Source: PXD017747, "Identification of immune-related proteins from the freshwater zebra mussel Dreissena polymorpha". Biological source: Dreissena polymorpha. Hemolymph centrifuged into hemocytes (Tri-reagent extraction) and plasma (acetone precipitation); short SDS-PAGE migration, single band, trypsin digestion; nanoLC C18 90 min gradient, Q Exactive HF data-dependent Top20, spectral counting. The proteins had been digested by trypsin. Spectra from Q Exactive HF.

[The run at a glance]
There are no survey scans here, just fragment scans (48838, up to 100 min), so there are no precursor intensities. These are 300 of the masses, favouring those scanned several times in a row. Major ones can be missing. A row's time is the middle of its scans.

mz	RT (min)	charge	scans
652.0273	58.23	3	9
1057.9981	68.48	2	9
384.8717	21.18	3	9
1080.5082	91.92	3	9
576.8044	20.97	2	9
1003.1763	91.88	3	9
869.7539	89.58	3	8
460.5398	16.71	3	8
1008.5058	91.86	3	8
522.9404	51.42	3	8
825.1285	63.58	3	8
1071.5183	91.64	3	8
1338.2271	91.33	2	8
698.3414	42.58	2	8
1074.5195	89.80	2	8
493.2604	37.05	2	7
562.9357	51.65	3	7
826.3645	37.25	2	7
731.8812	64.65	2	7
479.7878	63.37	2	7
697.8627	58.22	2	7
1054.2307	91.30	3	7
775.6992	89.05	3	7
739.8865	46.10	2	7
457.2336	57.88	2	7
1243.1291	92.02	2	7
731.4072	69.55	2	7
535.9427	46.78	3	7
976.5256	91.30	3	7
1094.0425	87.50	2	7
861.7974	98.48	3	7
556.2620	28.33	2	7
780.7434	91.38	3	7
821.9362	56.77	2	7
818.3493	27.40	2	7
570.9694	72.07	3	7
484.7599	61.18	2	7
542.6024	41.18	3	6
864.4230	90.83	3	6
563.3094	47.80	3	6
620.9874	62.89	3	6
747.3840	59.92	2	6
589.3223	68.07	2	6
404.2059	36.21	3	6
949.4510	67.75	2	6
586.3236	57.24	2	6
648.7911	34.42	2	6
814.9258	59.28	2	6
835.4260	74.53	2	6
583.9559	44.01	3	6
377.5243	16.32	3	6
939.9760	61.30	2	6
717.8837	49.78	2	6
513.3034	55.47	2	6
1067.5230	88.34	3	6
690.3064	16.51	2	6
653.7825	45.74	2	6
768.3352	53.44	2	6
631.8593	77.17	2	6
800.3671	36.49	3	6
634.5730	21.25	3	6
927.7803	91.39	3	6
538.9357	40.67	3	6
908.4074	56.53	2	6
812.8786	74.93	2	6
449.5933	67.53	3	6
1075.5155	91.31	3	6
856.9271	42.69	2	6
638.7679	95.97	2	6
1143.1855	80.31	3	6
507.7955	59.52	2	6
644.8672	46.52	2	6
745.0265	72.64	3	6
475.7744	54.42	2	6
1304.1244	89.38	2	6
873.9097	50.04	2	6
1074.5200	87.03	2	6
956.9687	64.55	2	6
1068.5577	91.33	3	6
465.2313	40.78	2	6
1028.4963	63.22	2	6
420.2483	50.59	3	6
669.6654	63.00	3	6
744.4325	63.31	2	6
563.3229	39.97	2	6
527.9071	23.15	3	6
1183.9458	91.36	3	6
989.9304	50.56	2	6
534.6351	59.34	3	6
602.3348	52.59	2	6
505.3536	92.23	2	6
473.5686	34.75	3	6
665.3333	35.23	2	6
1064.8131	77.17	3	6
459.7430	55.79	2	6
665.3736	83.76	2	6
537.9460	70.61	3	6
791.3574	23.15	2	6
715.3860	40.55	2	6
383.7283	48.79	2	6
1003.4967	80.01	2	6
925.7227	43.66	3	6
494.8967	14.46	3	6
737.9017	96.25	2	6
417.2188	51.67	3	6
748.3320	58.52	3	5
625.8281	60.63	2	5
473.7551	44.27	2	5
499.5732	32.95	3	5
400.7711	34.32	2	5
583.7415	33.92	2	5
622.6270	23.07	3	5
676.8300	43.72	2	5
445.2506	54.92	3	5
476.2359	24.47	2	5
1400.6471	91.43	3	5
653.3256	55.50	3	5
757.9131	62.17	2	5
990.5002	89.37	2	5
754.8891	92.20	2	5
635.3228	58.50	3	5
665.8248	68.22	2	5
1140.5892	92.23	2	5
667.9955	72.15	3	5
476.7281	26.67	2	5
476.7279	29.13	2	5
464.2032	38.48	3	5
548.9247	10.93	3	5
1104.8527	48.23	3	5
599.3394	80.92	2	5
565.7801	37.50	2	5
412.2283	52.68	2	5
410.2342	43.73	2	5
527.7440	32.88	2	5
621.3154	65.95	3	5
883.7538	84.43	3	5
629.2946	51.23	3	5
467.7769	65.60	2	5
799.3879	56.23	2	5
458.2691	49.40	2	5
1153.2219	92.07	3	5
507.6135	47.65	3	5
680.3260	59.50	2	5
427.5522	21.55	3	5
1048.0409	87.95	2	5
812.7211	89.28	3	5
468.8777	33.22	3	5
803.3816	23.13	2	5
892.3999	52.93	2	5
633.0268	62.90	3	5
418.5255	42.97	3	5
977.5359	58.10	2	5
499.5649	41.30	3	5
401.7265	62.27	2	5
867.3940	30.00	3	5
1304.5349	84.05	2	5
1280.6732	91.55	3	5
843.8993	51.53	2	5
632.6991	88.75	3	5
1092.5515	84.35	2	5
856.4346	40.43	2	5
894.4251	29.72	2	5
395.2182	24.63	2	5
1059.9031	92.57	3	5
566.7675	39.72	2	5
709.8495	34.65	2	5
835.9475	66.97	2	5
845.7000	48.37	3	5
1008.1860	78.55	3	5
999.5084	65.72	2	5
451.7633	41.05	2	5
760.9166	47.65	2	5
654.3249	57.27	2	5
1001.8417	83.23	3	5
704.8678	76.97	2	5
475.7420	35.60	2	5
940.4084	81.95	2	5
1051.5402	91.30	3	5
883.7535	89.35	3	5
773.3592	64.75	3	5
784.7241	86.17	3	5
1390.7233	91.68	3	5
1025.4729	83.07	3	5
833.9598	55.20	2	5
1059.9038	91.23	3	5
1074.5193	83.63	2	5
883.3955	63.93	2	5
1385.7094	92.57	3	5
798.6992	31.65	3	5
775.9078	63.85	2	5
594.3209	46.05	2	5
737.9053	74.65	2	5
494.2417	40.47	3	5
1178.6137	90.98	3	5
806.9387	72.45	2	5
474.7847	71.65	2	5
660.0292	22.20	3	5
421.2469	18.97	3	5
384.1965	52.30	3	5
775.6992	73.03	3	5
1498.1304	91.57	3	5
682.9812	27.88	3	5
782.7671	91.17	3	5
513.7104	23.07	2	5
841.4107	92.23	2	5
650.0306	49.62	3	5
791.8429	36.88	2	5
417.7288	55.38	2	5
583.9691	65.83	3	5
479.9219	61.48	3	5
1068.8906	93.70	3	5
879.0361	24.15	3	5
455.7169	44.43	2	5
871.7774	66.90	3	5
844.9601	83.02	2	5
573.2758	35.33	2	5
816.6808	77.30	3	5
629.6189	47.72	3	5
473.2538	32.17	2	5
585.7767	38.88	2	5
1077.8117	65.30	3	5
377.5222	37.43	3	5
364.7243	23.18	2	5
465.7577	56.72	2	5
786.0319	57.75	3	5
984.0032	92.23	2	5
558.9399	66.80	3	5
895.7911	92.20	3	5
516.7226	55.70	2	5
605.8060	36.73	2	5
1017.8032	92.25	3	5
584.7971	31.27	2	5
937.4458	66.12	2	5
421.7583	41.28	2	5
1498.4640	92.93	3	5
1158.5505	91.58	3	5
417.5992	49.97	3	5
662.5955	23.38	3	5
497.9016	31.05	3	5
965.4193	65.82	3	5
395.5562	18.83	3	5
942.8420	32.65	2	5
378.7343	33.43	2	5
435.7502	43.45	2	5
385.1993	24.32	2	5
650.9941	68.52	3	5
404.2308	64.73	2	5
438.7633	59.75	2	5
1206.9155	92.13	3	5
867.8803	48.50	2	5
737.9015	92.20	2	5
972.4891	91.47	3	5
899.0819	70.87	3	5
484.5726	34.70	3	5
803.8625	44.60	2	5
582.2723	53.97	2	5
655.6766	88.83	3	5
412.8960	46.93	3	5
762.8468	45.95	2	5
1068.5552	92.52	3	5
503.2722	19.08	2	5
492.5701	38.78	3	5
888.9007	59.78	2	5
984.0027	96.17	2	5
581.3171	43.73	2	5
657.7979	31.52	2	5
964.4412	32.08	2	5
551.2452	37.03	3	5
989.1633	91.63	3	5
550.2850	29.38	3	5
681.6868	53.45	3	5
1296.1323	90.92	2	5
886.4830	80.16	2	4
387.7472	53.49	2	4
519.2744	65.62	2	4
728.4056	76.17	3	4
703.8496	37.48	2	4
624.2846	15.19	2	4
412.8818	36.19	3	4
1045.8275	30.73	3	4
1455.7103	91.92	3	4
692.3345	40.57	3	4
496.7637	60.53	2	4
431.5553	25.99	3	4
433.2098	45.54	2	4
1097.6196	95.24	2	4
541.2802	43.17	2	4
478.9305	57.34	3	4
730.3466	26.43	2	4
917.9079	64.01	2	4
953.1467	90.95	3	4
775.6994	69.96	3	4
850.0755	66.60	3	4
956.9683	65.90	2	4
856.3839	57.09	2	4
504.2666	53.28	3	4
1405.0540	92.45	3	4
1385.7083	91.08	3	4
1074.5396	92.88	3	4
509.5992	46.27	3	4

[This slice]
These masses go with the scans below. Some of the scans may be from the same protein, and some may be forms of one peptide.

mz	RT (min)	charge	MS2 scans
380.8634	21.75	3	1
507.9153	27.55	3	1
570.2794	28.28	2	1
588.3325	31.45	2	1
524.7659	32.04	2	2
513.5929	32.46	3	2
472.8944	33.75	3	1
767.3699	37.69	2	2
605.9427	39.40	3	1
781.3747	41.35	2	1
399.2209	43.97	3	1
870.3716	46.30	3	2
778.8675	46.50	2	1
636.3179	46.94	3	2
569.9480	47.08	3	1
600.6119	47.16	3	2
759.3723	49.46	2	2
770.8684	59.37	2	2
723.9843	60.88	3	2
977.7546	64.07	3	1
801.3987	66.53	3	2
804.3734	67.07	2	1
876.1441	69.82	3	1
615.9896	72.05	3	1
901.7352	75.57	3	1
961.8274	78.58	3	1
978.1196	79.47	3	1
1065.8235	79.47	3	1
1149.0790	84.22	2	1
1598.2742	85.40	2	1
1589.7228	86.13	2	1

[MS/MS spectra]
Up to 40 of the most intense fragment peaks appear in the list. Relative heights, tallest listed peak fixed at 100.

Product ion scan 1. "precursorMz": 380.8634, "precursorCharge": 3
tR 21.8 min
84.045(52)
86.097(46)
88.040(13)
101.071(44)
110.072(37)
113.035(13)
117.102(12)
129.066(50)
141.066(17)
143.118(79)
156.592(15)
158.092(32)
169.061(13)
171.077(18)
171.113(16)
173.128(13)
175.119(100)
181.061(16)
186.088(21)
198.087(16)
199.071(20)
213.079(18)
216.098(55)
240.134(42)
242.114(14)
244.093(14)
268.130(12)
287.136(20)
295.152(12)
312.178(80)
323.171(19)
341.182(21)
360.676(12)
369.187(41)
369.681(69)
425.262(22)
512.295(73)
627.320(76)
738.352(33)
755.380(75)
Proposed peptides:
#1 ASNLENSIHR 0.99
Fragment matches: 175.119 = y(1); 312.178 = y(2); 755.380 = y(6); 512.295 = y(4); 369.681 = y(6)-17^2+; 216.098 = int(EN-28); 84.045 = E-18 immonium; 86.097 = L/I immonium; 369.187 = y(6)-18^2+; 110.072 = H immonium; 738.352 = y(6)-17; 158.092 = y(1)-17; 425.262 = y(3); 141.066 = b(2)-18; 156.592 = y(2)^2+; 244.093 = int(EN); 295.152 = y(2)-17

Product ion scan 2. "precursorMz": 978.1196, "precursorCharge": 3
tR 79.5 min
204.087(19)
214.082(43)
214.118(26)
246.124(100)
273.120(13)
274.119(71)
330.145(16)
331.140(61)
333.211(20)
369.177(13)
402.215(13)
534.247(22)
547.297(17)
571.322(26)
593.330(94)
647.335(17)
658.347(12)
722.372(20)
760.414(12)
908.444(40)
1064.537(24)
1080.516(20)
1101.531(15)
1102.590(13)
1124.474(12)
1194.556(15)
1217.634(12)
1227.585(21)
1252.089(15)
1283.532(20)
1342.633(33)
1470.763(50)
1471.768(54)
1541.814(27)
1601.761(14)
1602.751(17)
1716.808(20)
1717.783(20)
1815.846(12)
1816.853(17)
Proposed peptides:
#1 SWGVDGETGN[+0.9840]IVDMKDYGVWEPYSVK 0.80
Fragment matches: 246.124 = a(2); 593.330 = y(5); 274.119 = b(2); 331.140 = b(3); 908.444 = y(7); 1342.633 = y(11); 1064.537 = y(9); 1227.585 = y(10); 722.372 = y(6); 333.211 = y(3); 1716.808 = y(14); 1816.853 = y(15) iso1; 1101.531 = y(19)^2+; 1252.089 = y(22)^2+; 1194.556 = y(21)^2+; 1601.761 = y(13); 1815.846 = y(15)

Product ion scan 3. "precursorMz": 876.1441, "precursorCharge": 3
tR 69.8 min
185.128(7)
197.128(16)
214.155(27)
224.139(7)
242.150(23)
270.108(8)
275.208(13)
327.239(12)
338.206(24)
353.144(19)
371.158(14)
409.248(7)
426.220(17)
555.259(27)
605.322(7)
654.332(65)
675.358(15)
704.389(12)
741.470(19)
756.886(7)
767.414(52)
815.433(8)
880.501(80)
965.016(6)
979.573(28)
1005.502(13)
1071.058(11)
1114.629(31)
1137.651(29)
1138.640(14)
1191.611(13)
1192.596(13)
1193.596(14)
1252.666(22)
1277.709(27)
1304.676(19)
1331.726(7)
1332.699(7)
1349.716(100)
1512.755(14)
Proposed peptides:
#1 KVVLMGLSGTQYPDGTVLIVENHR 0.90
Fragment matches: 1349.716 = y(12); 880.501 = y(7); 654.332 = y(5); 767.414 = y(6); 1114.629 = b(11); 1137.651 = y(10); 979.573 = y(8); 1277.709 = b(12); 555.259 = y(4); 1252.666 = y(11); 741.470 = b(7); 426.220 = y(3); 675.358 = y(12)^2+; 371.158 = int(PDGT); 1191.611 = y(22)-17^2+; 327.239 = b(3); 270.108 = int(PDG); 1332.699 = y(12)-17; 756.886 = y(13)^2+; 1331.726 = y(12)-18

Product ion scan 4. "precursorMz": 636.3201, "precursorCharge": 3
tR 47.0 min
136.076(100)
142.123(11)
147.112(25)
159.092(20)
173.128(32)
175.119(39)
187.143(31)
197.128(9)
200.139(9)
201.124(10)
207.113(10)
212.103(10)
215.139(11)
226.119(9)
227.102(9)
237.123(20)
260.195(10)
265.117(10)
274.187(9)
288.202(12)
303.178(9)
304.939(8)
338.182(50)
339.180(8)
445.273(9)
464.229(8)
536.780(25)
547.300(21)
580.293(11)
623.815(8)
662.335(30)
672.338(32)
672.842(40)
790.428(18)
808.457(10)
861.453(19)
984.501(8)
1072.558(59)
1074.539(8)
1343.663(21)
Proposed peptides:
#1 ITYANPSSPNAKDMLGAR isolated at M+1 0.85
#2 ITYAN[+0.9840]PSSPNAKDMLGAR 0.10
Fragment matches under the best match: 136.076 = Y immonium; 1072.558 = y(10); 672.842 = y(13)^2+ iso1; 175.119 = y(1); 672.338 = y(13)^2+; 187.143 = a(2); 662.335 = y(6); 536.780 = y(10)^2+; 547.300 = y(5); 1343.663 = y(13); 237.123 = int(TY-28); 861.453 = y(8); 790.428 = y(7); 215.139 = b(2); 580.293 = y(11)^2+; 212.103 = int(NP); 265.117 = int(TY); 197.128 = b(2)-18; 200.139 = int(AK); 303.178 = y(3); 623.815 = y(12)^2+

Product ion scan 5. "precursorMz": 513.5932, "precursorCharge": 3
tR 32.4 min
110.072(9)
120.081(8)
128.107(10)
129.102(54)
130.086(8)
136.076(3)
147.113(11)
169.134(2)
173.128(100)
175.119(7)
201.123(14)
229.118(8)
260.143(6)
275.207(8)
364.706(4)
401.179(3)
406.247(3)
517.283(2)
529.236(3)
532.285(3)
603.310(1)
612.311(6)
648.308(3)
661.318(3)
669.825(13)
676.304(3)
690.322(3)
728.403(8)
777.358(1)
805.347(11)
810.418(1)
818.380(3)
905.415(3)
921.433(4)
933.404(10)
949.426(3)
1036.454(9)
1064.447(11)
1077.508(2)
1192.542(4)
Proposed peptides:
#1 SIDERQFEQMKK 0.99
Fragment matches: 173.128 = a(2); 129.102 = y(1)-18; 201.123 = b(2); 669.825 = y(10)^2+; 147.113 = y(1); 275.207 = y(2); 130.086 = y(1)-17; 229.118 = int(ID); 120.081 = F immonium; 612.311 = y(9)^2+; 260.143 = int(MK); 406.247 = y(3); 401.179 = int(DER); 661.318 = y(10)-17^2+; 529.236 = int(DERQ); 517.283 = y(4)-17; 603.310 = y(9)-18^2+; 810.418 = y(6)

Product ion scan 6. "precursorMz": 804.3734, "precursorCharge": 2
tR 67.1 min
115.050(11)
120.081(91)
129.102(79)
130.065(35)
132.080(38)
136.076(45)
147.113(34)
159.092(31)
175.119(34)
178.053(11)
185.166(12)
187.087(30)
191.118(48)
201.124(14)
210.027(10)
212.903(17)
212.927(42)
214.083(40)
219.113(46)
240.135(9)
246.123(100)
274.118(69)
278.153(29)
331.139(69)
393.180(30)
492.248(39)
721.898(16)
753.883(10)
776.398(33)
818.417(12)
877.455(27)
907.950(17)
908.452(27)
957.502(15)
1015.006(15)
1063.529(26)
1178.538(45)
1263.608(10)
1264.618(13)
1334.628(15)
Proposed peptides:
#1 SWGVDGETGNIVDMK 0.99
Fragment matches: 246.123 = a(2); 129.102 = y(1)-18; 274.118 = b(2); 331.139 = b(3); 1178.538 = y(11); 492.248 = y(4); 147.113 = y(1); 776.398 = y(7); 159.092 = W immonium; 393.180 = y(3); 278.153 = y(2); 877.455 = y(8); 1334.628 = y(13)

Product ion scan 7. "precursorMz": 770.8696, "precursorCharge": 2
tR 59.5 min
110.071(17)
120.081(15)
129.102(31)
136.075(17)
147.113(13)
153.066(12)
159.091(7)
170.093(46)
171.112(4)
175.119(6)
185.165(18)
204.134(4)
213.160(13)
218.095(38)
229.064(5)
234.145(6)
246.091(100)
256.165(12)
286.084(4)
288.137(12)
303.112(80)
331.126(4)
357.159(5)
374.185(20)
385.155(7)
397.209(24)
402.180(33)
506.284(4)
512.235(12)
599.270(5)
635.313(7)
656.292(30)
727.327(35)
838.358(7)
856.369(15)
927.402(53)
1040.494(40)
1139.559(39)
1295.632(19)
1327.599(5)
Proposed peptides:
#1 NMGVVLAEAGSDYSK 0.99
Fragment matches: 246.091 = b(2); 303.112 = b(3); 927.402 = y(9); 1040.494 = y(10); 1139.559 = y(11); 218.095 = a(2); 727.327 = y(7); 402.180 = b(4); 129.102 = y(1)-18; 656.292 = y(6); 397.209 = y(3); 374.185 = a(4); 185.165 = int(VL-28); 136.075 = Y immonium; 856.369 = y(8); 213.160 = int(VL); 147.113 = y(1); 512.235 = y(4); 288.137 = int(MGV); 256.165 = int(GVV); 838.358 = y(8)-18; 385.155 = b(4)-17; 234.145 = y(2); 599.270 = y(5); 229.064 = b(2)-17; 286.084 = b(3)-17; 331.126 = int(AGSD)

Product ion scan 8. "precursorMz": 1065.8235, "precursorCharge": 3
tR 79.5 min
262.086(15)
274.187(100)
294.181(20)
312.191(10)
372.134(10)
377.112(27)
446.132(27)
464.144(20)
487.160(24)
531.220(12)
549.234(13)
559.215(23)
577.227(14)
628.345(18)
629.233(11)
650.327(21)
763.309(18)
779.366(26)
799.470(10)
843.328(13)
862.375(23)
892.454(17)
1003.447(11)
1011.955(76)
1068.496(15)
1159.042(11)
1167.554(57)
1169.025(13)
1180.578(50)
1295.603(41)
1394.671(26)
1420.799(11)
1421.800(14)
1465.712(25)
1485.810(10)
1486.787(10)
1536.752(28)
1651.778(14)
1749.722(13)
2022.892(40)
Proposed peptides:
#1 C[+57.0215]TDSLWVPTLPNC[+57.0215]DAAVDC[+57.0215]KIENFDVR 0.99
Fragment matches: 274.187 = y(2); 1011.955 = y(17)^2+; 1167.554 = y(20)^2+; 1180.578 = y(9); 1295.603 = y(10); 2022.892 = y(17); 1536.752 = y(13); 446.132 = b(4)-18; 377.112 = b(3); 779.366 = y(6); 1394.671 = y(11); 1465.712 = y(12); 487.160 = int(PNC[+57.0215]D); 559.215 = b(5)-18; 862.375 = b(7); 650.327 = y(5); 464.144 = b(4); 294.181 = int(PTL-18); 763.309 = b(6); 892.454 = y(7); 262.086 = b(2); 1068.496 = y(18)^2+; 577.227 = b(5); 1651.778 = y(14); 549.234 = a(5); 629.233 = int(PNC[+57.0215]DAA); 1003.447 = y(17)-17^2+; 1159.042 = y(20)-17^2+; 372.134 = int(PNC[+57.0215]); 312.191 = int(PTL)

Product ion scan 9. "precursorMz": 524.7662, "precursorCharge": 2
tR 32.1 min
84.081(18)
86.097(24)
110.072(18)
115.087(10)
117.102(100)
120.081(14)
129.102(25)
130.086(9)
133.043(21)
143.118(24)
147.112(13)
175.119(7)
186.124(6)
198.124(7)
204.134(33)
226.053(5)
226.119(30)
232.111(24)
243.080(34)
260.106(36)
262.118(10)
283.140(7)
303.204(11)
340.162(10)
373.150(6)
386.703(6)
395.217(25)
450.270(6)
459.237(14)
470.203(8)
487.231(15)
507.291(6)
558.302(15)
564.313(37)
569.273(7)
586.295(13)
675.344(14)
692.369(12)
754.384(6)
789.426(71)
Proposed peptides:
#1 VC[+57.0215]PQGGFVGK 0.99
Fragment matches: 789.426 = y(8); 564.313 = y(6); 260.106 = b(2); 204.134 = y(2); 226.119 = int(PQ); 129.102 = y(1)-18; 395.217 = y(8)^2+; 232.111 = a(2); 133.043 = C(cam) immonium; 84.081 = K-17 immonium; 487.231 = int(PQGGF); 120.081 = F immonium; 675.344 = y(7)-17; 147.112 = y(1); 586.295 = int(PQGGFV); 692.369 = y(7); 303.204 = y(3); 262.118 = int(GGF); 340.162 = int(PQGG); 130.086 = y(1)-17; 198.124 = int(PQ-28); 283.140 = int(PQG); 186.124 = y(2)-18; 450.270 = y(4); 507.291 = y(5); 386.703 = y(8)-17^2+

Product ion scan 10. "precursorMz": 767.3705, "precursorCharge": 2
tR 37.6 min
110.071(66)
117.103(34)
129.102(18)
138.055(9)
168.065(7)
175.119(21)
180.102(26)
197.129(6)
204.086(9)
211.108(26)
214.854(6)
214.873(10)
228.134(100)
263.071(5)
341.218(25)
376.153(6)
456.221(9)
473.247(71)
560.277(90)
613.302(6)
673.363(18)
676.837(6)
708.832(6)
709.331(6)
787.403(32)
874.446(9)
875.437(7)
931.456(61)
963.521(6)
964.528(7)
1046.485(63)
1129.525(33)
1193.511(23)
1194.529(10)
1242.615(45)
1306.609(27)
Proposed peptides:
#1 VQLM[+15.9949]DGSNISPNSR 0.99
Fragment matches: 228.134 = b(2); 560.277 = y(5); 473.247 = y(4); 1046.485 = y(10); 931.456 = y(9); 1129.525 = y(11)-64; 787.403 = y(7); 1306.609 = y(12); 211.108 = b(2)-17; 341.218 = b(3); 1193.511 = y(11); 175.119 = y(1); 673.363 = y(6); 456.221 = y(4)-17; 874.446 = y(8); 709.331 = y(13)-17^2+; 376.153 = int(LM[+15.9949]D); 708.832 = y(13)-18^2+; 263.071 = int(M[+15.9949]D)

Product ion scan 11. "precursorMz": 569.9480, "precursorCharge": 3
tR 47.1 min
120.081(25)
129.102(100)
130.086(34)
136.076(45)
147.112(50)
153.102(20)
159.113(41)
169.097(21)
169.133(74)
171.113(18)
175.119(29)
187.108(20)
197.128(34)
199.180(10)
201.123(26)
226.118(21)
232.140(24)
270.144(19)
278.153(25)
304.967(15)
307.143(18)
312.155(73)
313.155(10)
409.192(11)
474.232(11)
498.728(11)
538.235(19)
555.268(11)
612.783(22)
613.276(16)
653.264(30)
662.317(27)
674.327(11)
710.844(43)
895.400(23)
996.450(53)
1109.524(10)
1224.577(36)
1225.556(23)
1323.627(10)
Proposed peptides:
#1 VSTPVDITNKDEMMK 0.99
Fragment matches: 129.102 = y(1)-18; 169.133 = int(PV-28); 312.155 = int(PVD); 996.450 = y(8); 147.112 = y(1); 710.844 = y(12)^2+; 159.113 = a(2); 130.086 = y(1)-17; 197.128 = int(PV); 653.264 = y(5); 662.317 = y(11)^2+; 278.153 = y(2); 895.400 = y(7); 612.783 = y(10)^2+; 169.097 = b(2)-18; 187.108 = b(2); 538.235 = y(4); 270.144 = b(3)-18; 555.268 = y(9)^2+; 474.232 = y(12)^3+; 409.192 = y(3); 498.728 = y(8)^2+; 1323.627 = y(11); 1109.524 = y(9)

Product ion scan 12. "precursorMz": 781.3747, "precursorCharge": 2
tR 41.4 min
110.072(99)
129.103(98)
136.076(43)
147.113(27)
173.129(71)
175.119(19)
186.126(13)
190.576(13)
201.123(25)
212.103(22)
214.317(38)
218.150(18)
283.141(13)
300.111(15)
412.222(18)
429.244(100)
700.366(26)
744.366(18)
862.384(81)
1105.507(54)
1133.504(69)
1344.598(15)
Proposed peptides:
#1 C[+39.9949]RITYANPSSPNAK 0.40
Fragment matches: 429.244 = y(4); 129.103 = y(1)-18; 862.384 = b(7); 1133.504 = b(10); 1105.507 = a(10); 136.076 = Y immonium; 147.113 = y(1); 700.366 = y(7); 201.123 = y(2)-17; 212.103 = int(NP); 412.222 = y(4)-17; 218.150 = y(2); 1344.598 = b(12); 300.111 = b(2); 283.141 = int(ANP)

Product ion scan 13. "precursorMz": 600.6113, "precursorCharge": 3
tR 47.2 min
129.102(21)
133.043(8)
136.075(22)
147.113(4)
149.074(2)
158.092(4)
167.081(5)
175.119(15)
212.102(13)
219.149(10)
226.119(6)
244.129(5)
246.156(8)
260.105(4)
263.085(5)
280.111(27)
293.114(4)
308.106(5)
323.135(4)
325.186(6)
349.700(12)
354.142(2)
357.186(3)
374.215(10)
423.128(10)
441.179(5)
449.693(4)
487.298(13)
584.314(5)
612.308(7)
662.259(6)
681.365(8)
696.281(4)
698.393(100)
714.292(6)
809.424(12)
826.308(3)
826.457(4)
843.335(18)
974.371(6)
Proposed peptides:
#1 C[+57.0215]FDKYEMQPNLQAR 0.99
Fragment matches: 698.393 = y(6); 280.111 = a(2); 136.075 = Y immonium; 843.335 = b(6); 175.119 = y(1); 212.102 = int(PN); 487.298 = y(4); 349.700 = y(6)^2+; 809.424 = y(7)-17; 374.215 = y(3); 423.128 = b(3); 133.043 = a(1); 681.365 = y(6)-17; 246.156 = y(2); 974.371 = b(7); 714.292 = b(5); 325.186 = int(PNL); 226.119 = int(QP); 308.106 = b(2); 584.314 = y(5)-17; 244.129 = int(DK); 293.114 = int(YE); 696.281 = b(5)-18; 260.105 = int(MQ); 158.092 = y(1)-17; 826.457 = y(7); 357.186 = y(3)-17; 826.308 = b(6)-17

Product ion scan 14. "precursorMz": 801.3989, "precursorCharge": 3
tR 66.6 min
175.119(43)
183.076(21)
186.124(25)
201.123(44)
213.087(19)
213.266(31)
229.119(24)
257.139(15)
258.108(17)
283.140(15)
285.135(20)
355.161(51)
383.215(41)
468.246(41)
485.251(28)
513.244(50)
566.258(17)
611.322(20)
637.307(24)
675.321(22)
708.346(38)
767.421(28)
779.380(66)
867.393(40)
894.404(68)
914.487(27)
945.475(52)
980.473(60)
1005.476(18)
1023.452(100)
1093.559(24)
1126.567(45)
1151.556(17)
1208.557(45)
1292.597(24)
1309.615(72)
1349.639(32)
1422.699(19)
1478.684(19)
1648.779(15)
Proposed peptides:
#1 DLFHPEQLITGKEDAANNYAR 0.99
Fragment matches: 1023.452 = y(9); 1309.615 = y(12); 894.404 = y(8); 779.380 = y(7); 980.473 = b(8); 945.475 = y(17)^2+; 355.161 = int(PEQ); 513.244 = b(4); 1208.557 = y(11); 201.123 = a(2); 175.119 = y(1); 468.246 = int(PEQL); 867.393 = b(7); 708.346 = y(6); 485.251 = a(4); 186.124 = int(GK); 1093.559 = b(9); 637.307 = y(5); 1292.597 = y(12)-17; 229.119 = b(2); 285.135 = int(FH); 1422.699 = y(13); 1005.476 = y(18)-17^2+; 1151.556 = y(10); 257.139 = int(FH-28)
Looks chimeric with: EAGAGGLSIAVEGPSKAEVDFEDR, 3+, precursor 802.06. Ions: 258.108 = b(3); 566.258 = y(4); 1349.639 = y(12); 1478.684 = y(13); 1648.779 = y(15)

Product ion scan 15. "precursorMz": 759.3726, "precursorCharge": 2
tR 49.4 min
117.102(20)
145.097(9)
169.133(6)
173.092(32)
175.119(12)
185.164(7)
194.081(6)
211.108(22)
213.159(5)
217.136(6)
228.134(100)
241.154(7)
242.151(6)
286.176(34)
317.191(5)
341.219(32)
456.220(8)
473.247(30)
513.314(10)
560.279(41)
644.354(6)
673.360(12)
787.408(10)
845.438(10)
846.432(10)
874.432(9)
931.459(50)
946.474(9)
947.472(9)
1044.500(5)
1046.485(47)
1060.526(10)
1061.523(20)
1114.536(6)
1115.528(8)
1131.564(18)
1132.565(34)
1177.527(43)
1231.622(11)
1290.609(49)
Compared with scan 10, the neutral mass is about 16.00 Da lighter. Shared peaks include that scan's y(1), y(4), y(5), y(6), y(7), y(8), y(9) and y(10). Shifted by that mass: scan 10's y(11) to 1177.527, y(12) to 1290.609.
Proposed peptides:
#1 VQLMDGSNISPNSR 0.99
Fragment matches: 228.134 = b(2); 931.459 = y(9); 1290.609 = y(12); 1046.485 = y(10); 1177.527 = y(11); 560.279 = y(5); 341.219 = b(3); 473.247 = y(4); 211.108 = b(2)-17; 673.360 = y(6); 175.119 = y(1); 787.408 = y(7); 874.432 = y(8); 456.220 = y(4)-17; 242.151 = int(QL)

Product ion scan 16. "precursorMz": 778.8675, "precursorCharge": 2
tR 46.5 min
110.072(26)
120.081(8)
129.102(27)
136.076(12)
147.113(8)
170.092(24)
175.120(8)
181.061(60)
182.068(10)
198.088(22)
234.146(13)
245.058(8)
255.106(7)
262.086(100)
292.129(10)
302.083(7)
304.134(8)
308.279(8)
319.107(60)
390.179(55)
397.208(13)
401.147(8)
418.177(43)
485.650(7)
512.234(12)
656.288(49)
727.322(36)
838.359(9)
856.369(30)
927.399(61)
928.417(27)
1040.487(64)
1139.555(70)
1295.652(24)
Relative to scan 7, the neutral mass is about 16.00 Da heavier. Recurring here: scan 7's y(3), y(4), y(6), y(7), y(8), y(9), y(10) and y(11). Shifted by that mass: that scan's b(2) to 262.086, b(3) to 319.107, b(4) to 418.177.
Proposed peptides:
#1 NM[+15.9949]GVVLAEAGSDYSK 0.99
Fragment matches: 262.086 = b(2); 1139.555 = y(11); 1040.487 = y(10); 927.399 = y(9); 319.107 = b(3); 390.179 = a(4); 656.288 = y(6); 418.177 = b(4); 727.322 = y(7); 856.369 = y(8); 129.102 = y(1)-18; 1295.652 = y(13); 198.088 = b(2)-64; 234.146 = y(2); 397.208 = y(3); 136.076 = Y immonium; 512.234 = y(4); 838.359 = y(8)-18; 401.147 = b(4)-17; 147.113 = y(1); 245.058 = b(2)-17; 304.134 = int(M[+15.9949]GV); 302.083 = b(3)-17

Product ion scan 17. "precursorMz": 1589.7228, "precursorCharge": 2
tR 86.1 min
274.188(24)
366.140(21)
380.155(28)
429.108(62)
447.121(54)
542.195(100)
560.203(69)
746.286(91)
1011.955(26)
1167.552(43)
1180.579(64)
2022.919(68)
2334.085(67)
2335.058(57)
Proposed peptides:
#1 C[+39.9949]TDSLWVPTLPNC[+57.0215]DAAVDC[+57.0215]KIENFDVR 0.35
Fragment matches: 542.195 = b(5)-18; 746.286 = b(6); 560.203 = b(5); 2022.919 = y(17); 2334.085 = y(20); 1180.579 = y(9); 429.108 = b(4)-18; 447.121 = b(4); 1167.552 = y(20)^2+; 1011.955 = y(17)^2+; 274.188 = y(2)

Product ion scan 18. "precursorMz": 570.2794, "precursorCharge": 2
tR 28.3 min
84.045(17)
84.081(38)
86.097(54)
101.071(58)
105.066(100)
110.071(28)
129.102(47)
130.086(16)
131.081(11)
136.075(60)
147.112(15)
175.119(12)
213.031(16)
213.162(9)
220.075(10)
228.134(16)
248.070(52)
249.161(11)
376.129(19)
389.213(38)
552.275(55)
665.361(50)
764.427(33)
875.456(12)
Proposed peptides:
#1 SC[+57.0215]QVIYGNAK 0.99
Fragment matches: 136.075 = Y immonium; 101.071 = Q immonium; 552.275 = y(5); 86.097 = L/I immonium; 248.070 = b(2); 665.361 = y(6); 129.102 = y(1)-18; 84.081 = K-17 immonium; 389.213 = y(4); 764.427 = y(7); 376.129 = b(3); 84.045 = Q-17 immonium; 228.134 = int(QV); 130.086 = y(1)-17; 147.112 = y(1); 875.456 = y(8)-17; 220.075 = a(2)

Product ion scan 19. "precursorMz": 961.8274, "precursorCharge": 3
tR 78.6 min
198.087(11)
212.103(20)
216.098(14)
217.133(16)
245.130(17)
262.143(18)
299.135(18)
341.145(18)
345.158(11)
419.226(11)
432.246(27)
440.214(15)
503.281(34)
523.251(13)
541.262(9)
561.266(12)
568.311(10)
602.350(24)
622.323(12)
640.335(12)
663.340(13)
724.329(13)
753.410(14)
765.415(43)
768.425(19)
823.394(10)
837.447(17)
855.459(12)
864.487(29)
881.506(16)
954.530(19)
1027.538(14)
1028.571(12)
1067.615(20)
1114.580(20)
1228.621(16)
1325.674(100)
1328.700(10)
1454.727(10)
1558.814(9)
Proposed peptides:
#1 SVKPGADVTVLFNTEPNSYVYVAGLDK 0.99
Fragment matches: 1325.674 = y(12); 765.415 = y(7); 503.281 = y(5); 864.487 = y(8); 432.246 = y(4); 602.350 = y(6); 212.103 = int(PN); 1114.580 = y(10); 1067.615 = b(11); 954.530 = b(10); 341.145 = int(EPN); 262.143 = y(2); 299.135 = int(PNS); 837.447 = b(9)-18; 1228.621 = y(11); 440.214 = int(PGADV); 1027.538 = y(9); 216.098 = int(NT); 663.340 = y(12)^2+; 724.329 = int(PNSYVY); 855.459 = b(9); 561.266 = int(PNSYV); 419.226 = b(9)-18^2+; 198.087 = int(NT-18); 1454.727 = y(13); 1558.814 = b(15); 541.262 = int(PGADVT)

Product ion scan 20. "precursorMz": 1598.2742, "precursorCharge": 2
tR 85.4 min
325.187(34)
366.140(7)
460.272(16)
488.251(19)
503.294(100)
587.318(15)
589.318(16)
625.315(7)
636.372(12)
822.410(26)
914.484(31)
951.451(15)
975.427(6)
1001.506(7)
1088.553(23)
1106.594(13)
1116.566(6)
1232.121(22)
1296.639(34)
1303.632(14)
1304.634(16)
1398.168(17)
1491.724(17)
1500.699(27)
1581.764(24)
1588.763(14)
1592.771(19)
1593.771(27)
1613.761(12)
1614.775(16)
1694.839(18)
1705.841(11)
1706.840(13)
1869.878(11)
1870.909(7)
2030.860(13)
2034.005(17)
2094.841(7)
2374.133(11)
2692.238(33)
Proposed peptides:
#1 IASESDESRWPLEIPYQIEEGFDASGIR isolated at M+1 0.90
Fragment matches: 503.294 = y(5); 1296.639 = y(22)^2+; 2692.238 = b(23); 1500.699 = b(13); 822.410 = y(8); 1581.764 = y(14); 1232.121 = y(21)^2+; 1694.839 = y(15); 2034.005 = y(18); 1614.775 = b(14) iso1; 1304.634 = y(12)-18 iso1; 951.451 = y(9); 1303.632 = y(12)-18; 1588.763 = precursor-18^2+; 1613.761 = b(14); 975.427 = b(9)

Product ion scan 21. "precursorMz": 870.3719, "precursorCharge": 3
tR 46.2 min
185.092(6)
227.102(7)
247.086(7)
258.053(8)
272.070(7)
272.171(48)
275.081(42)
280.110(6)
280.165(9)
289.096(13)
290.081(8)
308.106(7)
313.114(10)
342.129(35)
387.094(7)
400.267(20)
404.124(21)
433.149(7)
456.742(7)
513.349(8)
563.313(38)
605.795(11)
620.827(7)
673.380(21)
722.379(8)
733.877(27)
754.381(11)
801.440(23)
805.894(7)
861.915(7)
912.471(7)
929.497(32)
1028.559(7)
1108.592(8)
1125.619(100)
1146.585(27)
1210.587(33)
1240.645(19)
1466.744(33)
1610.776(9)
Proposed peptides:
#1 NC[+57.0215]EC[+57.0215]FC[+57.0215]QGSPEDPVQQC[+57.0215]IKPR 0.99
Fragment matches: 1125.619 = y(9); 272.171 = y(2); 275.081 = b(2); 563.313 = y(9)^2+; 342.129 = int(PED); 1466.744 = y(12); 929.497 = y(7); 733.877 = y(12)^2+; 801.440 = y(6); 404.124 = b(3); 673.380 = y(5); 400.267 = y(3); 1240.645 = y(10); 289.096 = int(C[+57.0215]Q); 1108.592 = y(9)-17; 258.053 = b(2)-17; 290.081 = int(C[+57.0215]E); 513.349 = y(4); 912.471 = y(7)-17; 805.894 = y(14)^2+; 308.106 = int(C[+57.0215]F); 620.827 = y(10)^2+; 227.102 = int(PE); 1028.559 = y(8); 433.149 = int(C[+57.0215]QGS); 247.086 = a(2); 272.070 = int(C[+57.0215]E-18); 456.742 = y(7)-17^2+; 387.094 = b(3)-17; 280.110 = int(C[+57.0215]F-28); 185.092 = int(SP)

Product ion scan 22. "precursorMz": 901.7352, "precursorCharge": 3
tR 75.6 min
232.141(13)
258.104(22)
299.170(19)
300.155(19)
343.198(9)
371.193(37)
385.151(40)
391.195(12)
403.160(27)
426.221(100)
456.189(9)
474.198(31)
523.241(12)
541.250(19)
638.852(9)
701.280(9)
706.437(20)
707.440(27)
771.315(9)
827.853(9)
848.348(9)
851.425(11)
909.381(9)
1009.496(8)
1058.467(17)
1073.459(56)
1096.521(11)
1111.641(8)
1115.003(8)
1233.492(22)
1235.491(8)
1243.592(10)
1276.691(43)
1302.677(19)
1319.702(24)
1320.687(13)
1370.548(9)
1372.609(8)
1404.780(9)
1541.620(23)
Proposed peptides: not identified

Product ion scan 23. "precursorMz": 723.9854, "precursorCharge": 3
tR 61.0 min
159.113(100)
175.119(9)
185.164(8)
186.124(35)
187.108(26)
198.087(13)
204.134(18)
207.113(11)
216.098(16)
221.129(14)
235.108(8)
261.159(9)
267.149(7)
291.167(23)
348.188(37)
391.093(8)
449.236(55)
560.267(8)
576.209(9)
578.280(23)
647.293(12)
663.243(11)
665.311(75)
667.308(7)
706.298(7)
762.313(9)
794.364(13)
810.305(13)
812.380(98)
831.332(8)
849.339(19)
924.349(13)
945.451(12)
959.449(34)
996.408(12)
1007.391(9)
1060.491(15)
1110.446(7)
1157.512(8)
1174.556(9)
Proposed peptides:
#1 SVGKC[+57.0215]DDSFNTFFSETGSGK 0.99
Fragment matches: 159.113 = a(2); 812.380 = y(8); 665.311 = y(7); 449.236 = y(5); 348.188 = y(4); 186.124 = y(2)-18; 959.449 = y(9); 187.108 = b(2); 291.167 = y(3); 578.280 = y(6); 849.339 = b(8); 204.134 = y(2); 216.098 = int(NT); 1060.491 = y(10); 198.087 = int(NT-18); 794.364 = y(8)-18; 996.408 = b(9); 207.113 = int(SF-28); 762.313 = b(7); 560.267 = y(6)-18; 1157.512 = y(11)-17; 391.093 = int(C[+57.0215]DD); 831.332 = b(8)-18; 235.108 = int(SF); 1110.446 = b(10)

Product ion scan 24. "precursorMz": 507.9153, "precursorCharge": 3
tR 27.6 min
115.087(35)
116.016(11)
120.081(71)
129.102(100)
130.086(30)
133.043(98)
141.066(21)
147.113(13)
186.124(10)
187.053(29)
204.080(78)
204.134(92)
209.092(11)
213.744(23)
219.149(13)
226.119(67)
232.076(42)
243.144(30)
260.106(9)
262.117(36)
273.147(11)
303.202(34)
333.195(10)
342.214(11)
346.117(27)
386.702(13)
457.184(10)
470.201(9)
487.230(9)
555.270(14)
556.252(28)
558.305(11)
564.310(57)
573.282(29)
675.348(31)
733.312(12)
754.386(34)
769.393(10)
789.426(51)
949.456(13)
Against scan 9, this peptide measures about 473.21 Da heavier. Shared peaks include that scan's y(1), y(2), y(3), y(6) and y(8). Shifted by that mass: that scan's b(2) to 733.312 (b(6) here).
Proposed peptides:
#1 C[+57.0215]ANKVC[+57.0215]PQGGFVGK 0.99
Fragment matches: 129.102 = y(1)-18; 133.043 = a(1); 204.134 = y(2); 204.080 = a(2); 120.081 = F immonium; 226.119 = int(PQ); 564.310 = y(6); 789.426 = y(8); 232.076 = b(2); 262.117 = int(GGF); 303.202 = y(3); 675.348 = y(7)-17; 243.144 = int(NK); 130.086 = y(1)-17; 573.282 = b(5); 556.252 = b(5)-17; 346.117 = b(3); 555.270 = b(5)-18; 386.702 = y(8)-17^2+; 147.113 = y(1); 949.456 = y(9); 733.312 = b(6); 342.214 = int(NKV); 457.184 = b(4)-17; 186.124 = y(2)-18; 260.106 = int(VC[+57.0215]); 487.230 = int(PQGGF)

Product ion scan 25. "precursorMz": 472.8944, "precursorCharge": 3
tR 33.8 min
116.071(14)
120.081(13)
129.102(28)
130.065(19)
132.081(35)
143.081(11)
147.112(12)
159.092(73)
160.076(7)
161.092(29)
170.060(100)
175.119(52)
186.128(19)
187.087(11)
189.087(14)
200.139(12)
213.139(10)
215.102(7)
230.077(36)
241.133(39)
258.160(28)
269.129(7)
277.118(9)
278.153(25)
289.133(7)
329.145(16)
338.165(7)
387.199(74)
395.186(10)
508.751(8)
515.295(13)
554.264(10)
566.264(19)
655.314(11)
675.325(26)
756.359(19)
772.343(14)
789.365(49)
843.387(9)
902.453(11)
Proposed peptides:
#1 WVDNINC[+57.0215]KPDR 0.99
Fragment matches: 387.199 = y(3); 159.092 = W immonium; 175.119 = y(1); 789.365 = y(6); 230.077 = int(DN); 258.160 = a(2); 675.325 = y(5); 566.264 = y(9)^2+; 329.145 = int(VDN); 772.343 = y(6)-17; 515.295 = y(4); 902.453 = y(7); 395.186 = y(6)^2+; 508.751 = y(8)^2+; 289.133 = int(C[+57.0215]K); 215.102 = int(VD); 338.165 = y(5)^2+

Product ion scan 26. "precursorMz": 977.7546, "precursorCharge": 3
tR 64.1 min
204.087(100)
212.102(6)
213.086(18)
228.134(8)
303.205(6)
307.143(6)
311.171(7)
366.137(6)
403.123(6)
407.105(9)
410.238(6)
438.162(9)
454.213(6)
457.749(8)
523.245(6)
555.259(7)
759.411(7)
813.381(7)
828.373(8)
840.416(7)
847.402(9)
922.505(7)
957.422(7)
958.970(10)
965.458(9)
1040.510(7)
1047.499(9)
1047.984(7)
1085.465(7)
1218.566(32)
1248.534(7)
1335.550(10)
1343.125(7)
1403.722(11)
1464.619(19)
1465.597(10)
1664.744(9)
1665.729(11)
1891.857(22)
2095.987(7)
Proposed peptides:
#1 NITVESYQEC[+57.0215]LTFC[+57.0215]K, glycosylated (about 1038 Da of glycan, composition uncertain), taking the precursor as the M+1 isotope peak 0.90
Fragment matches: 204.087 = HexNAc; 1891.857 = Y0; 1464.619 = y(11); 1335.550 = y(10); 1664.744 = y(13); 828.373 = y(6); 228.134 = b(2); 957.422 = y(7); 1047.984 = Y1^2+; 1085.465 = y(8); 555.259 = y(4); 311.171 = b(3)-18; 1248.534 = y(9); 307.143 = y(2); 410.238 = b(4)-18; 454.213 = y(3); 366.137 = HexHexNAc

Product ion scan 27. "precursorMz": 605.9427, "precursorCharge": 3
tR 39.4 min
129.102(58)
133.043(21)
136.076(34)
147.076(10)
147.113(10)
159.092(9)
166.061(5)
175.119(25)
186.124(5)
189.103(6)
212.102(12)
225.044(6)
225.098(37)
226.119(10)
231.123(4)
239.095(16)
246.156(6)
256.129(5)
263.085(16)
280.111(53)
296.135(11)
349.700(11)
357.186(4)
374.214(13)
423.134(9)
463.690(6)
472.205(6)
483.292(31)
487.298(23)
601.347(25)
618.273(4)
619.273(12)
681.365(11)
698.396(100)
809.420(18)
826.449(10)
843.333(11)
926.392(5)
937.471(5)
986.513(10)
Compared with scan 13, this peptide measures about 15.99 Da heavier. Recurring here: that scan's b(6), y(1), y(2), y(3), y(4), y(6), y(6)^2+ and y(7).
Proposed peptides:
#1 C[+57.0215]FDKYEM[+15.9949]QPNLQAR 0.99
Fragment matches: 698.396 = y(6); 280.111 = a(2); 136.076 = Y immonium; 175.119 = y(1); 601.347 = y(5); 487.298 = y(4); 133.043 = a(1); 809.420 = y(7)-17; 374.214 = y(3); 212.102 = int(PN); 349.700 = y(6)^2+; 681.365 = y(6)-17; 843.333 = b(6); 826.449 = y(7); 226.119 = int(QP); 423.134 = b(3); 246.156 = y(2); 357.186 = y(3)-17

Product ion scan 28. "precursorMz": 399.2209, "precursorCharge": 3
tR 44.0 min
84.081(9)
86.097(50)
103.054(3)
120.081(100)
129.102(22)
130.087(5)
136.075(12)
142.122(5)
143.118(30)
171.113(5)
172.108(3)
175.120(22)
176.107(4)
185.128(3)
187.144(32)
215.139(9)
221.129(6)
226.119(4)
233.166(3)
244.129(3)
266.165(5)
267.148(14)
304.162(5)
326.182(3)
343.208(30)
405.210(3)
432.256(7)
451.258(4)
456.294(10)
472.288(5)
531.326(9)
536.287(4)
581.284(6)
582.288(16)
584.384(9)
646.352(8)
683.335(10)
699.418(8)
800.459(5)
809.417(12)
Proposed peptides:
#1 FFTTDKLPAR 0.99
Fragment matches: 120.081 = F immonium; 86.097 = L/I immonium; 343.208 = y(3); 175.120 = y(1); 267.148 = a(2); 456.294 = y(4); 84.081 = K-17 immonium; 584.384 = y(5); 699.418 = y(6); 800.459 = y(7); 451.258 = y(8)^2+; 172.108 = y(3)^2+; 244.129 = int(DK); 326.182 = y(3)-17

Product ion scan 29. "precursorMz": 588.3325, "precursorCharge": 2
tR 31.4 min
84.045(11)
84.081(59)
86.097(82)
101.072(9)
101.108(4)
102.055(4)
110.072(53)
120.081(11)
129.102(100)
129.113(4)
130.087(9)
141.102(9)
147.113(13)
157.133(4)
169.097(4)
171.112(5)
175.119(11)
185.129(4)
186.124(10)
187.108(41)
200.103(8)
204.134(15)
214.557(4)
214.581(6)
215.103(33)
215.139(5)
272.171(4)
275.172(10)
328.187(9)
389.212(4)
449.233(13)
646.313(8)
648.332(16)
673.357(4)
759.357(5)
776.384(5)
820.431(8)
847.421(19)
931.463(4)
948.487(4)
Proposed peptides:
#1 KVQFGNINAGK 0.99
Fragment matches: 129.102 = y(1)-18; 86.097 = L/I immonium; 84.081 = K-17 immonium; 187.108 = y(2)-17; 204.134 = y(2); 147.113 = y(1); 84.045 = Q-17 immonium; 120.081 = F immonium; 186.124 = y(2)-18; 275.172 = y(3); 101.072 = Q immonium; 130.087 = y(1)-17; 820.431 = y(8); 389.212 = y(4); 931.463 = y(9)-17; 673.357 = y(7); 101.108 = a(1); 948.487 = y(9)
Looks chimeric with: DVIAQAQSGTGK, 2+, precursor 587.81. Ions: 215.103 = b(2); 328.187 = b(3); 449.233 = y(5); 648.332 = y(7); 776.384 = y(8); 847.421 = y(9)

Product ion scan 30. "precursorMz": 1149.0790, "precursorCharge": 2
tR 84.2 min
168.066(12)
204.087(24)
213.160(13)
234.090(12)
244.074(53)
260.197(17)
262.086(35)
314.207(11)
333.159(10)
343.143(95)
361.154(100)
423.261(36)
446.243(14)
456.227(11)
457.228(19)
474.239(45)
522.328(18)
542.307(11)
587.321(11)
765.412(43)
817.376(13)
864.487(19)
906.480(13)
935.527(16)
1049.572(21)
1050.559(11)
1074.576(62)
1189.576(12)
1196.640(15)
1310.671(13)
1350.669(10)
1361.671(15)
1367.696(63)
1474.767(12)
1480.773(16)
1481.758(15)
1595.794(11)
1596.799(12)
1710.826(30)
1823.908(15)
Proposed peptides:
#1 C[+57.0215]TVLLDDIGNFNAVNEVYLK 0.99
Fragment matches: 361.154 = b(3); 343.143 = b(3)-18; 1367.696 = y(12); 244.074 = b(2)-18; 474.239 = b(4); 765.412 = y(6); 423.261 = y(3); 262.086 = b(2); 1710.826 = y(15); 1049.572 = y(9); 864.487 = y(7); 457.228 = int(LLDD); 522.328 = y(4); 260.197 = y(2); 1480.773 = y(13); 935.527 = y(8); 1823.908 = y(16); 1196.640 = y(10); 446.243 = a(4); 1310.671 = y(11); 213.160 = int(VL); 817.376 = b(7); 234.090 = a(2); 1596.799 = y(14) iso1; 456.227 = b(4)-18; 587.321 = b(5); 314.207 = int(TVL); 1595.794 = y(14); 1350.669 = y(12)-17; 333.159 = a(3)

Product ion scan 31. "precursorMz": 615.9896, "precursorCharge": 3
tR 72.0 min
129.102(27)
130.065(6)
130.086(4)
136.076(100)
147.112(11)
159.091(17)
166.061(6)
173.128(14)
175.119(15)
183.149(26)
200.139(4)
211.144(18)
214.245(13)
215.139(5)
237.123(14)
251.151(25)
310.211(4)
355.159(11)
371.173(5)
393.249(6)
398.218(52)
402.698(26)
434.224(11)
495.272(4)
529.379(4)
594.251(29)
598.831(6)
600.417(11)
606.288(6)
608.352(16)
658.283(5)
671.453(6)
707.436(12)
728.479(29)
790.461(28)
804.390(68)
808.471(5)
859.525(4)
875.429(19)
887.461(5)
Proposed peptides:
#1 IHFPLVTYAPIC[+57.0215]SAEK 0.99
Fragment matches: 136.076 = Y immonium; 804.390 = y(7); 398.218 = b(3); 594.251 = y(5); 790.461 = b(7)-18; 129.102 = y(1)-18; 183.149 = int(PL-28); 402.698 = y(7)^2+; 251.151 = b(2); 875.429 = y(8); 211.144 = int(PL); 608.352 = b(5); 434.224 = y(4); 147.112 = y(1); 808.471 = b(7); 371.173 = int(PIC[+57.0215]); 658.283 = int(PIC[+57.0215]SAE); 310.211 = int(PLV); 495.272 = b(4); 130.086 = y(1)-17

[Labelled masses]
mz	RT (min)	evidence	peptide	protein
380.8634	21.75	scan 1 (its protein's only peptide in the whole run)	ASNLENSIHR	B box-type domain-containing protein (A0A9D4R5G1) (rests on one peptide)
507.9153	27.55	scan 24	C[+57.0215]ANKVC[+57.0215]PQGGFVGK	Metalloendopeptidase (A0A9D4FCS7)
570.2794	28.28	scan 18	SC[+57.0215]QVIYGNAK	Metalloendopeptidase (A0A9D4FCS7)
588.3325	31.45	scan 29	KVQFGNINAGK	T-complex protein 1 subunit gamma (A0A9D4K767)
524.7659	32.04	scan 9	VC[+57.0215]PQGGFVGK	Metalloendopeptidase (A0A9D4FCS7)
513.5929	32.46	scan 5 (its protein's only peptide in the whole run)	SIDERQFEQMKK	VWFA domain-containing protein (A0A9D4J5Z2) (rests on one peptide)
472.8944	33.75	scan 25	WVDNINC[+57.0215]KPDR	Metalloendopeptidase (A0A9D4FCS7)
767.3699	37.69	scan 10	VQLM[+15.9949]DGSNISPNSR	Metalloendopeptidase (A0A9D4FCS7)
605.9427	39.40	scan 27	C[+57.0215]FDKYEM[+15.9949]QPNLQAR	Metalloendopeptidase (A0A9D4FCS7)
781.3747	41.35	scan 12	C[+39.9949]RITYANPSSPNAK (only a guess)	Metalloendopeptidase (A0A9D4FCS7), if the peptide is right
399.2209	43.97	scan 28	FFTTDKLPAR	Uncharacterized protein (A0A9D4BCX6)
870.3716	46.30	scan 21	NC[+57.0215]EC[+57.0215]FC[+57.0215]QGSPEDPVQQC[+57.0215]IKPR	Metalloendopeptidase (A0A9D4FCS7)
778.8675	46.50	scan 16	NM[+15.9949]GVVLAEAGSDYSK	a variant or close relative of Uncharacterized protein (A0A9D4BCX6)
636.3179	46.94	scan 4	ITYANPSSPNAKDMLGAR isolated at M+1	Metalloendopeptidase (A0A9D4FCS7)
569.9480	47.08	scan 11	VSTPVDITNKDEMMK	T-complex protein 1 subunit gamma (A0A9D4K767)
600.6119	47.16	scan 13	C[+57.0215]FDKYEMQPNLQAR	Metalloendopeptidase (A0A9D4FCS7)
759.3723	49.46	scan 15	VQLMDGSNISPNSR	Metalloendopeptidase (A0A9D4FCS7)
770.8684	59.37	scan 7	NMGVVLAEAGSDYSK	a variant or close relative of Uncharacterized protein (A0A9D4BCX6)
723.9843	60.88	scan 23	SVGKC[+57.0215]DDSFNTFFSETGSGK	Tubulin alpha chain (A0A9D4C2S2)
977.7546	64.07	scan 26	NITVESYQEC[+57.0215]LTFC[+57.0215]K, glycosylated (about 1038 Da of glycan, composition uncertain), taking the precursor as the M+1 isotope peak	Metalloendopeptidase (A0A9D4FCS7)
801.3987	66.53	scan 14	DLFHPEQLITGKEDAANNYAR	Tubulin alpha chain (A0A9D4C2S2)
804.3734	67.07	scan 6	SWGVDGETGNIVDMK	T-complex protein 1 subunit gamma (A0A9D4K767)
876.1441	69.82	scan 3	KVVLMGLSGTQYPDGTVLIVENHR	Metalloendopeptidase (A0A9D4FCS7)
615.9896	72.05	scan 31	IHFPLVTYAPIC[+57.0215]SAEK	a variant or close relative of Tubulin alpha chain (A0A9D4C2S2)
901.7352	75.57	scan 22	unknown	-
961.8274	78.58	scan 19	SVKPGADVTVLFNTEPNSYVYVAGLDK	Alpha-2-macroglobulin bait region domain-containing protein (A0A9D4EAQ3)
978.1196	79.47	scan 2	SWGVDGETGN[+0.9840]IVDMKDYGVWEPYSVK (uncertain)	T-complex protein 1 subunit gamma (A0A9D4K767), if the peptide is right
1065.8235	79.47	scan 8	C[+57.0215]TDSLWVPTLPNC[+57.0215]DAAVDC[+57.0215]KIENFDVR	Metalloendopeptidase (A0A9D4FCS7)
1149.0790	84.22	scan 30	C[+57.0215]TVLLDDIGNFNAVNEVYLK	Uncharacterized protein (A0A9D4BCX6)
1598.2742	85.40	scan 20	IASESDESRWPLEIPYQIEEGFDASGIR isolated at M+1	Metalloendopeptidase (A0A9D4FCS7)
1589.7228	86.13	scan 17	C[+39.9949]TDSLWVPTLPNC[+57.0215]DAAVDC[+57.0215]KIENFDVR (only a guess)	Metalloendopeptidase (A0A9D4FCS7), if the peptide is right

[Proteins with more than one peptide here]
- Scans 3, 4, 8, 9, 10, 13, 15, 18, 20, 21, 24, 25, 26 and 27: 12 peptides of Metalloendopeptidase (DPMN_149958, A0A9D4FCS7). These scans cover residues 855-882, 1052-1086, 1107-1130, 1146-1156, 1270-1296, 1382-1395, 1415-1424, 1427-1440, 1567-1581 and 1604-1621 of its 1632 residues. Scans 12 and 17 may belong here too.
- Scans 6, 11 and 29: 3 peptides of T-complex protein 1 subunit gamma (DPMN_107594, A0A9D4K767). These scans cover residues 20-30, 140-154 and 477-491 of its 554 residues. Scan 2 may belong here too.
- Scans 7, 16, 28 and 30: 3 peptides of Uncharacterized protein (DPMN_085484, A0A9D4BCX6) or of its close relatives.
- Scans 14, 23 and 31: 3 peptides of Tubulin alpha chain (DPMN_058801, A0A9D4C2S2) or of its close relatives.